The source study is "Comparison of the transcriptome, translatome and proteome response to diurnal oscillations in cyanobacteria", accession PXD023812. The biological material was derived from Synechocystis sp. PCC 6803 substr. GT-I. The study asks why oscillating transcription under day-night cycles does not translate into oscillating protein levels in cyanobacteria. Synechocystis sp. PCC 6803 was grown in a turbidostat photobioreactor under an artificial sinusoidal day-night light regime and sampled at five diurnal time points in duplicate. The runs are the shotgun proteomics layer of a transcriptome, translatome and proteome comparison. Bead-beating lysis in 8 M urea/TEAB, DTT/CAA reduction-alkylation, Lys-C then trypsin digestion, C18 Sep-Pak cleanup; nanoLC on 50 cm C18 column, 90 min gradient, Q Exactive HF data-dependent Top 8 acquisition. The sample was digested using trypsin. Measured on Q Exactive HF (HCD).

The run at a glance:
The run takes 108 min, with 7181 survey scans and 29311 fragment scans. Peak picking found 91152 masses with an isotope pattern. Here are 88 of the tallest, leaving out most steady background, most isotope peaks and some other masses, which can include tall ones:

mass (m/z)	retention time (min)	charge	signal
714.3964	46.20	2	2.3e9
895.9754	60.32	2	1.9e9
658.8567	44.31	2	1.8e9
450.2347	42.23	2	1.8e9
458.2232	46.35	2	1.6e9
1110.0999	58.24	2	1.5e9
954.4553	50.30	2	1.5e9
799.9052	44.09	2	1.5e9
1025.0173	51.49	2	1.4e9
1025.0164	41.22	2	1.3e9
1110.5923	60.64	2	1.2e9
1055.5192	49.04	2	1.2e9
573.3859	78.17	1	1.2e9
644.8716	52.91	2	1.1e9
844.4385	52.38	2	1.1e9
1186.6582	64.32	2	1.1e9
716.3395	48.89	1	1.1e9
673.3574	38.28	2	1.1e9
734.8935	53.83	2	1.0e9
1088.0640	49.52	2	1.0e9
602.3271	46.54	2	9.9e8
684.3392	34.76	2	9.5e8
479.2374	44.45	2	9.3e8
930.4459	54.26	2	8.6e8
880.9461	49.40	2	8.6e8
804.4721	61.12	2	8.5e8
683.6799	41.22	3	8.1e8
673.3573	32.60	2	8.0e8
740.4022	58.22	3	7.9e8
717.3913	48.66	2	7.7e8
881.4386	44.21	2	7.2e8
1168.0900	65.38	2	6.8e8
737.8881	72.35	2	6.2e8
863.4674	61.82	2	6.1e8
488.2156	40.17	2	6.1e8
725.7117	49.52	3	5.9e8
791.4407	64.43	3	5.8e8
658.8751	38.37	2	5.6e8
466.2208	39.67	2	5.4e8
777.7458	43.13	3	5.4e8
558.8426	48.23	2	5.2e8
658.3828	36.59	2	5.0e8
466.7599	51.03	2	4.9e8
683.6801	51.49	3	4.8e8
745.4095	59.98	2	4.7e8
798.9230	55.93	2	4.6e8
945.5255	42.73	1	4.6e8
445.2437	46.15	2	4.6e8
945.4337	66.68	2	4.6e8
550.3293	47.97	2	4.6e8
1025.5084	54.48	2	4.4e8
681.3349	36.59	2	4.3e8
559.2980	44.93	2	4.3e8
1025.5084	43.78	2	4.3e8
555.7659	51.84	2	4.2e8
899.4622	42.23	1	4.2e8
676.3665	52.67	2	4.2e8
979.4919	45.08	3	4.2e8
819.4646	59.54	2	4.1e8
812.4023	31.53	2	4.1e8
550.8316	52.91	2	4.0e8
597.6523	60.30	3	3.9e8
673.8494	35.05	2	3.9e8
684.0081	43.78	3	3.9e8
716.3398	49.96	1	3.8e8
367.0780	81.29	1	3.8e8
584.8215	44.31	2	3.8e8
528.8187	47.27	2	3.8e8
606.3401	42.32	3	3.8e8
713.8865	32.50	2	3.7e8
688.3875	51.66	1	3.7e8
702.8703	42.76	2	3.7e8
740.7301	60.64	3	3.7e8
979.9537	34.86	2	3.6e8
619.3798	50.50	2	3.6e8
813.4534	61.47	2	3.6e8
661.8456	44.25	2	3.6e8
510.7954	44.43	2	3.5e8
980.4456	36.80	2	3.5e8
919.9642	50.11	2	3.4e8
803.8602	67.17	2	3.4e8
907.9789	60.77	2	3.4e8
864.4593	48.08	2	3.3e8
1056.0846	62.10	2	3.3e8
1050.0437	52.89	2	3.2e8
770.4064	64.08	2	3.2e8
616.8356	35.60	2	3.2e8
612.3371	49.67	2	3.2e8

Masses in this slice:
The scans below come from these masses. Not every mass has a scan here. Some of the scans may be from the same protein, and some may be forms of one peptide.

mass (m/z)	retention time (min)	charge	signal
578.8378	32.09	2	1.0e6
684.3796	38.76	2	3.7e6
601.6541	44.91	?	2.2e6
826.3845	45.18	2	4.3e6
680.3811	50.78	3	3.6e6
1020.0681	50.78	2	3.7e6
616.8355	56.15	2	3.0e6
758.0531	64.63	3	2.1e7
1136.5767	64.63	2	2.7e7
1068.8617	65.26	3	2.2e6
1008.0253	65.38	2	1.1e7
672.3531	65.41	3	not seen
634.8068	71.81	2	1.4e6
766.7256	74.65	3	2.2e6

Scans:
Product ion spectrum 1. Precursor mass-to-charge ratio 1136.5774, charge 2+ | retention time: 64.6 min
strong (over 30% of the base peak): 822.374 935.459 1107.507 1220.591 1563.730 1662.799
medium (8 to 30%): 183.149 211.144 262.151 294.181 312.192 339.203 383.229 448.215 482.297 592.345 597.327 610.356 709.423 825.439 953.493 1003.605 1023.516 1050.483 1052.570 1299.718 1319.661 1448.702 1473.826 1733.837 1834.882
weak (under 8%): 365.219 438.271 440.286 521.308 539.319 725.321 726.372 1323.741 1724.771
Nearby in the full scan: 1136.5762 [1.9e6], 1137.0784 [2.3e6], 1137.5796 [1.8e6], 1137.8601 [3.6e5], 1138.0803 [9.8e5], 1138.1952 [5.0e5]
Peaks accounted for:
* 262.151 = y2+
* 448.215 = y4+
* 725.321 = y7+
* 822.374 = y8+
* 935.459 = y9+
* 1050.483 = y10+
* 1107.507 = y11+
* 1220.591 = y12+
* 1319.661 = y13+
* 1448.702 = y14+
* 1563.730 = y15+
* 1662.799 = y16+
* 1733.837 = y17+
* 1834.882 = y18+
* 438.271 = b5+
* 539.319 = b6+
* 610.356 = b7+
* 709.423 = b8+
* 953.493 = b10+
* 1052.570 = b11+
* 521.308 = b6-H2O+
* 592.345 = b7-H2O+
* 183.149 = int. PL-CO
* 211.144 = int. PL
* 294.181 = int. PLT-H2O
* 312.192 = int. PLT
* 339.203 = int. GAPL
* 383.229 = int. APLT
* 482.297 = int. PLTAV
* 597.327 = int. PLTAVD
Top candidate: VGAPLTAVDEVLGDLPGGYGESR, probability 0.99
Source protein: Sll0185 protein (sll0185, Q55770)

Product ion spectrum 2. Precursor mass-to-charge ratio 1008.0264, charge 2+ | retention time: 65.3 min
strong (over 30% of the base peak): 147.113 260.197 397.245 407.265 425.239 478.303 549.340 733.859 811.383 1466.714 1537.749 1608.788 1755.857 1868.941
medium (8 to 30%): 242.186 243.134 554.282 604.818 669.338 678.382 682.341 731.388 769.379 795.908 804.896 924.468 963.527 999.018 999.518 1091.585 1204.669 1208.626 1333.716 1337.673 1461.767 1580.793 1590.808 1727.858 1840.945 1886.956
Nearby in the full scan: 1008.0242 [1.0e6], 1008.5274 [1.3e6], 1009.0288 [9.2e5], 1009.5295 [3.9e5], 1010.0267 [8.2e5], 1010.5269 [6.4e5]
Peaks accounted for:
* 147.113 = y1+
* 260.197 = y2+
* 407.265 = y3+
* 478.303 = y4+
* 549.340 = y5+
* 678.382 = y6+
* 963.527 = y8+
* 1091.585 = y9+
* 1204.669 = y10+
* 1333.716 = y11+
* 1461.767 = y12+
* 731.388 = y12++
* 1590.808 = y13+
* 795.908 = y13++
* 425.239 = b4+
* 554.282 = b5+
* 682.341 = b6+
* 811.383 = b7+
* 924.468 = b8+
* 1208.626 = b10+
* 604.818 = b10++
* 1337.673 = b11+
* 669.338 = b11++
* 1466.714 = b12+
* 733.859 = b12++
* 1537.749 = b13+
* 769.379 = b13++
* 1608.788 = b14+
* 804.896 = b14++
* 1755.857 = b15+
* 1868.941 = b16+
* 242.186 = y2-H2O+
* 397.245 = a4+
* 1580.793 = a14+
* 1727.858 = a15+
* 1840.945 = a16+
* 999.018 = precursor-H2O++
* 999.518 = precursor-NH3++
* 243.134 = int. IE
Top candidate: [Gln->pyro-Glu]-QSLIEQELQREEAAFLK, probability 0.99
Source protein: Alanine--tRNA ligase (alaS, P74423)

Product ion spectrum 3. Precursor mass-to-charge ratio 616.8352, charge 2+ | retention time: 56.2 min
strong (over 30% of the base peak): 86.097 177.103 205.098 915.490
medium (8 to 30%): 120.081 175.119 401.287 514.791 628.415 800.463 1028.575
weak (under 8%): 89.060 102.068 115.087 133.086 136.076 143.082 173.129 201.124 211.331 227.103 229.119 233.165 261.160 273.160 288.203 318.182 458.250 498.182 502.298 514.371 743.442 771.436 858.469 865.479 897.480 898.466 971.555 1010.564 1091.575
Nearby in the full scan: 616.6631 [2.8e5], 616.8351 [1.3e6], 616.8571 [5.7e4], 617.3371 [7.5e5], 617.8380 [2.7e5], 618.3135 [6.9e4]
Peaks accounted for:
* 175.119 = y1+
* 288.203 = y2+
* 401.287 = y3+
* 514.371 = y4+
* 628.415 = y5+
* 743.442 = y6+
* 800.463 = y7+
* 915.490 = y8+
* 458.250 = y8++
* 1028.575 = y9+
* 514.791 = y9++
* 205.098 = b2+
* 318.182 = b3+
* 897.480 = y8-H2O+
* 898.466 = y8-NH3+
* 1010.564 = y9-H2O+
* 177.103 = a2+
* 201.124 = int. LN[Deamidated]-CO
* 229.119 = int. LN[Deamidated]
* 233.165 = int. FL-CO
* 261.160 = int. FL
* 86.097 = immonium L/I
* 120.081 = immonium F
Top candidate: GFLN[Deamidated]GDNLLIR, probability 0.99
Source protein: Alanine--tRNA ligase (alaS, P74423)

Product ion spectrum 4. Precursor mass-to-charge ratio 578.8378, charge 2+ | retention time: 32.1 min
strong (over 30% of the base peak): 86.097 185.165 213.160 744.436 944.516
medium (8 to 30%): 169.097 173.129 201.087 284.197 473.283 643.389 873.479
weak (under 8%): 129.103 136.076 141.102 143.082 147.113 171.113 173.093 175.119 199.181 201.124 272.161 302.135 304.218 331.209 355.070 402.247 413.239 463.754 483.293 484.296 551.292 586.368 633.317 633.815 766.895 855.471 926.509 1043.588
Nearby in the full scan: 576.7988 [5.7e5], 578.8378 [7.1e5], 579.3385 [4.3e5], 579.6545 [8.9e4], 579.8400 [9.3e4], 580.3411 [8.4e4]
Peaks accounted for:
* 175.119 = y1+
* 331.209 = y3+
* 402.247 = y4+
* 473.283 = y5+
* 586.368 = y6+
* 643.389 = y7+
* 744.436 = y8+
* 873.479 = y9+
* 944.516 = y10+
* 1043.588 = y11+
* 213.160 = b2+
* 284.197 = b3+
* 413.239 = b4+
* 855.471 = y9-H2O+
* 926.509 = y10-H2O+
* 463.754 = y10-H2O++
* 185.165 = a2+
* 143.082 = int. AA
* 171.113 = int. VA
* 173.093 = int. AE-CO
* 201.087 = int. AE
* 272.161 = int. TGI
* 302.135 = int. AET
* 86.097 = immonium L/I
Top candidate: IVAETGIAAGVR, probability 0.99
Source protein: Alanine--tRNA ligase (alaS, P74423)

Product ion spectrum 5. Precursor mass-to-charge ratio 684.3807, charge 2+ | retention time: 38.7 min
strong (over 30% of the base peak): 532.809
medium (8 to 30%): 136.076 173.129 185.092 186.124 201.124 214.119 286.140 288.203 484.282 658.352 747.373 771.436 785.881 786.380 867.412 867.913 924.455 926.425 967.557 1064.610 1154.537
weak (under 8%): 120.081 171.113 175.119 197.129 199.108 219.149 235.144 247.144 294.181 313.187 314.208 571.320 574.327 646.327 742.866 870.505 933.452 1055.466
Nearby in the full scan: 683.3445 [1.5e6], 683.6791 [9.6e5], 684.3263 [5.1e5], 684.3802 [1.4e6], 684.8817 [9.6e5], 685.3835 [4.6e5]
Peaks accounted for:
* 175.119 = y1+
* 288.203 = y2+
* 571.320 = y5+
* 658.352 = y6+
* 771.436 = y7+
* 870.505 = y8+
* 967.557 = y9+
* 484.282 = y9++
* 1064.610 = y10+
* 532.809 = y10++
* 574.327 = y11-H2O++
* 185.092 = b2-H2O+
* 286.140 = b3-H2O+
* 171.113 = int. TP-CO
* 173.129 = int. LS-CO
* 197.129 = int. PV
* 199.108 = int. TP
* 201.124 = int. LS
* 294.181 = int. PPV
Top candidate: TTTPPVLSGPEIR, probability 0.99
Source protein: Alanine--tRNA ligase (alaS, P74423)

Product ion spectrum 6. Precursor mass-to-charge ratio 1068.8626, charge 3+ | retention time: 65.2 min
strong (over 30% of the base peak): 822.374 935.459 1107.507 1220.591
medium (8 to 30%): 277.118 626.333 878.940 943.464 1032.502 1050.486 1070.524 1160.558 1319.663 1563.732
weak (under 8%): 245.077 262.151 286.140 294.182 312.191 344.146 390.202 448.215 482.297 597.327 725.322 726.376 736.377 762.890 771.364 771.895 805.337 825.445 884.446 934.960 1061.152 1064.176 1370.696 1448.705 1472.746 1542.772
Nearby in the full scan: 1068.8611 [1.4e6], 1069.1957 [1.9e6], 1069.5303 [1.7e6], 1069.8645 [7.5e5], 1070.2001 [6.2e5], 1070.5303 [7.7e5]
Relative to scan 1, the neutral mass is about 932.43 Da heavier. The peaks in common include scan 1's y8+, y9+, y10+, y11+, y12+, y13+, y14+ and y15+. Shifted by that mass: that scan's b5+ to 1370.696 (b13+ here), b7+ to 1542.772 (b15+ here).
Peaks accounted for:
* 262.151 = y2+
* 448.215 = y4+
* 725.322 = y7+
* 822.374 = y8+
* 935.459 = y9+
* 1050.486 = y10+
* 1107.507 = y11+
* 1220.591 = y12+
* 1319.663 = y13+
* 1448.705 = y14+
* 1563.732 = y15+
* 277.118 = b2+
* 390.202 = b3+
* 805.337 = b7+
* 1032.502 = b9+
* 1160.558 = b11+
* 1370.696 = b13+
* 736.377 = b14++
* 1542.772 = b15+
* 771.895 = b15++
* 878.940 = b17++
* 943.464 = b18++
* 762.890 = b15-H2O++
* 245.077 = int. DE
* 286.140 = int. AVD
* 294.182 = int. PLT-H2O
* 312.191 = int. PLT
* 344.146 = int. VDE
* 482.297 = int. PLTAV
* 597.327 = int. PLTAVD
Top candidate: FELGQDDKVGAPLTAVDEVLGDLPGGYGESR, probability 0.99
Source protein: Sll0185 protein (sll0185, Q55770)

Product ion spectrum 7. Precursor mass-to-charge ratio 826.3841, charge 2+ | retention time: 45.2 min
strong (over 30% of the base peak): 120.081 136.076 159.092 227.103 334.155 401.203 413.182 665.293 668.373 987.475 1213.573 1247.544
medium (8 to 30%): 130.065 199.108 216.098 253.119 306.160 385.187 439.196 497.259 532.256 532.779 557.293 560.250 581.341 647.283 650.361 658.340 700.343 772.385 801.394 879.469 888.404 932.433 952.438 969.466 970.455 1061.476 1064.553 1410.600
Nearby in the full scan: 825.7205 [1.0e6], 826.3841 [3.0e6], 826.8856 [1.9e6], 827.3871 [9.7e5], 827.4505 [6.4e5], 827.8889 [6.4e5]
Peaks accounted for:
* 253.119 = y2+
* 439.196 = y3+
* 665.293 = y5+
* 216.098 = b2+
* 888.404 = b8+
* 987.475 = b9+
* 1213.573 = b11+
* 647.283 = y5-H2O+
* 413.182 = b4-H2O+
* 969.466 = b9-H2O+
* 970.455 = b9-NH3+
* 199.108 = int. PE-CO
* 227.103 = int. PE
* 306.160 = int. WF-CO
* 334.155 = int. WF
* 560.250 = int. PEWF
* 120.081 = immonium F
* 159.092 = immonium W
Top candidate: NTNTKEEAVPEWFS, probability 0.90
Source protein: Sll0185 protein (sll0185, Q55770)

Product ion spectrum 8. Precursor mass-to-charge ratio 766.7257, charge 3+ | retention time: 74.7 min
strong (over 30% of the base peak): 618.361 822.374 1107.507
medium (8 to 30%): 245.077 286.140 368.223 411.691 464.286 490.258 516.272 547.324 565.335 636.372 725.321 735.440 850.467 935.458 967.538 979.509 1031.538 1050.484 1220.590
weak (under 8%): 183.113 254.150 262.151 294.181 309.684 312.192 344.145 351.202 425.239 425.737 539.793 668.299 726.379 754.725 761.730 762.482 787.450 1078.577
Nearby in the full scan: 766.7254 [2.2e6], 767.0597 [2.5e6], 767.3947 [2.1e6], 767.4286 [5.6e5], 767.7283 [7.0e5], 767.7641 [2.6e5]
Against scan 1, this peptide measures about 26.02 Da heavier. Shared peaks include scan 1's y2+, y7+, y8+, y9+, y10+, y11+ and y12+. Shifted by that mass: scan 1's b5+ to 464.286, b6+ to 565.335, b7+ to 636.372, b8+ to 735.440, b10+ to 979.509.
Peaks accounted for:
* 262.151 = y2+
* 668.299 = y6+
* 725.321 = y7+
* 822.374 = y8+
* 411.691 = y8++
* 935.458 = y9+
* 1050.484 = y10+
* 1107.507 = y11+
* 1220.590 = y12+
* 183.113 = b2+
* 254.150 = b3+
* 351.202 = b4+
* 464.286 = b5+
* 565.335 = b6+
* 636.372 = b7+
* 735.440 = b8+
* 850.467 = b9+
* 979.509 = b10+
* 1078.577 = b11+
* 547.324 = b6-H2O+
* 618.361 = b7-H2O+
* 245.077 = int. DE
* 286.140 = int. AVD
* 294.181 = int. PLT-H2O
* 312.192 = int. PLT
* 344.145 = int. VDE
Top candidate: [Delta:H(2)C(2)]-VGAPLTAVDEVLGDLPGGYGESR, probability 0.80
Source protein: Sll0185 protein (sll0185, Q55770), if the peptide is right

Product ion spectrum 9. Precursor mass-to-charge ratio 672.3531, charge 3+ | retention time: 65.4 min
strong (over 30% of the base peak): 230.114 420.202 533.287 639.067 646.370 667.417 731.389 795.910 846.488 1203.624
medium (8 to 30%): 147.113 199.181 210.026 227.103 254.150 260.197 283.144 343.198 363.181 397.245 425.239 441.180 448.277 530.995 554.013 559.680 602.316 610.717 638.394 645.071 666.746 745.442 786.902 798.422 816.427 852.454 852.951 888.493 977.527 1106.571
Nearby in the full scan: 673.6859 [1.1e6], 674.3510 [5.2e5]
Same neutral mass as scan 2, at another charge and at about the same time. Shared peaks include scan 2's b4+, y1+, y2+, y12++ and y13++.
Peaks accounted for:
* 147.113 = y1+
* 260.197 = y2+
* 731.389 = y12++
* 795.910 = y13++
* 852.454 = y14++
* 425.239 = b4+
* 786.902 = y13-H2O++
* 397.245 = a4+
* 852.951 = y14++ isotope
Top candidate: [Gln->pyro-Glu]-QSLIEQELQREEAAFLK, probability 0.90
Source protein: Alanine--tRNA ligase (alaS, P74423)

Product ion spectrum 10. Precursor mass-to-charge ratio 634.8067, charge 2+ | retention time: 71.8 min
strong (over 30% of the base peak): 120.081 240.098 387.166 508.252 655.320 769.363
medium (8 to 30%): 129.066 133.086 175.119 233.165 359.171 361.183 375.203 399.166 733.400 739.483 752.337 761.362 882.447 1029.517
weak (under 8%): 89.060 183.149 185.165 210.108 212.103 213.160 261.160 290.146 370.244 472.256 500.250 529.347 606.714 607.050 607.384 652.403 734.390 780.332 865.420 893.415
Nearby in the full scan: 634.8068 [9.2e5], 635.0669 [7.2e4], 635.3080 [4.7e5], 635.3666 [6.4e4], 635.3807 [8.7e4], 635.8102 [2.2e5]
Peaks accounted for:
* 175.119 = y1+
* 290.146 = y2+
* 361.183 = y3+
* 508.252 = y4+
* 655.320 = y5+
* 769.363 = y6+
* 882.447 = y7+
* 1029.517 = y8+
* 240.098 = b2+
* 387.166 = b3+
* 500.250 = b4+
* 761.362 = b6+
* 752.337 = y6-NH3+
* 865.420 = y7-NH3+
* 212.103 = a2+
* 359.171 = a3+
* 472.256 = a4+
* 233.165 = int. FL-CO
* 261.160 = int. FL
* 375.203 = int. FLN
* 120.081 = immonium F
Top candidate: [Gln->pyro-Glu]-QQFLNFFADR, probability 0.99
Source protein: Alanine--tRNA ligase (alaS, P74423)

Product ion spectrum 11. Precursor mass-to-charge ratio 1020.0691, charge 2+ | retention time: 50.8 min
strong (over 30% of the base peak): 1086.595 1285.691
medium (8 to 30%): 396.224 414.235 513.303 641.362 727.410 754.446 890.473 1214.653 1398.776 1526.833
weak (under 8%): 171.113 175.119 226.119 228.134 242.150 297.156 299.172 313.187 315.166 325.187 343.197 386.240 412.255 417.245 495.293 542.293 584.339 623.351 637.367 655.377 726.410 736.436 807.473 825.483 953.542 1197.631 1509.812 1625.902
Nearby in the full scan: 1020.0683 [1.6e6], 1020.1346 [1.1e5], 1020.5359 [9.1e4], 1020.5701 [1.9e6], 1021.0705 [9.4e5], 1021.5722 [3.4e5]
Peaks accounted for:
* 175.119 = y1+
* 417.245 = y3+
* 727.410 = y6+
* 890.473 = y7+
* 1086.595 = y9+
* 1214.653 = y10+
* 1285.691 = y11+
* 1398.776 = y12+
* 1526.833 = y13+
* 1625.902 = y14+
* 171.113 = b2+
* 242.150 = b3+
* 343.197 = b4+
* 414.235 = b5+
* 513.303 = b6+
* 641.362 = b7+
* 754.446 = b8+
* 825.483 = b9+
* 953.542 = b10+
* 1197.631 = y10-NH3+
* 1509.812 = y13-NH3+
* 325.187 = b4-H2O+
* 396.224 = b5-H2O+
* 495.293 = b6-H2O+
* 623.351 = b7-H2O+
* 736.436 = b8-H2O+
* 807.473 = b9-H2O+
* 386.240 = a5+
* 226.119 = int. QP
* 228.134 = int. VQ
* 297.156 = int. AQP
* 299.172 = int. AVQ
* 313.187 = int. QLA
* 315.166 = int. AATA
* 412.255 = int. AVQL
Top candidate: VAATAVQLAQPVYPNVLER, probability 0.99
Source protein: Alanine--tRNA ligase (alaS, P74423)

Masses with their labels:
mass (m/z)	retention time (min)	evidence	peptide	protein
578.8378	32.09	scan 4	IVAETGIAAGVR	alaS
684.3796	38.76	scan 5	TTTPPVLSGPEIR	alaS
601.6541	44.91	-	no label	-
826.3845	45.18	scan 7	NTNTKEEAVPEWFS	Sll0185 protein (Q55770)
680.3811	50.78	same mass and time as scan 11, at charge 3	VAATAVQLAQPVYPNVLER	alaS
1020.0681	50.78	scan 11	VAATAVQLAQPVYPNVLER	alaS
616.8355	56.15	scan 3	GFLN[Deamidated]GDNLLIR	alaS
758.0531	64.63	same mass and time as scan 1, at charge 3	VGAPLTAVDEVLGDLPGGYGESR	Sll0185 protein (Q55770)
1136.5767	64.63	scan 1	VGAPLTAVDEVLGDLPGGYGESR	Sll0185 protein (Q55770)
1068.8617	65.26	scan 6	FELGQDDKVGAPLTAVDEVLGDLPGGYGESR	Sll0185 protein (Q55770)
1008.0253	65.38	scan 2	[Gln->pyro-Glu]-QSLIEQELQREEAAFLK	alaS
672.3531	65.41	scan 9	[Gln->pyro-Glu]-QSLIEQELQREEAAFLK	alaS
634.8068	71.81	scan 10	[Gln->pyro-Glu]-QQFLNFFADR	alaS
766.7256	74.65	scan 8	[Delta:H(2)C(2)]-VGAPLTAVDEVLGDLPGGYGESR (uncertain)	Sll0185 protein (Q55770), if the peptide is right

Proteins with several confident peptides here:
- Scans 1, 6 and 7: 3 peptides of Sll0185 protein (sll0185, Q55770). These scans cover residues 72-102 and 406-419 of its 419 residues. Scan 8 may belong here too.
- Scans 2, 3, 4, 5, 9, 10 and 11: 6 peptides of Alanine--tRNA ligase (alaS, P74423). These scans cover residues 2-24, 328-363, 508-518 and 680-691 of its 877 residues.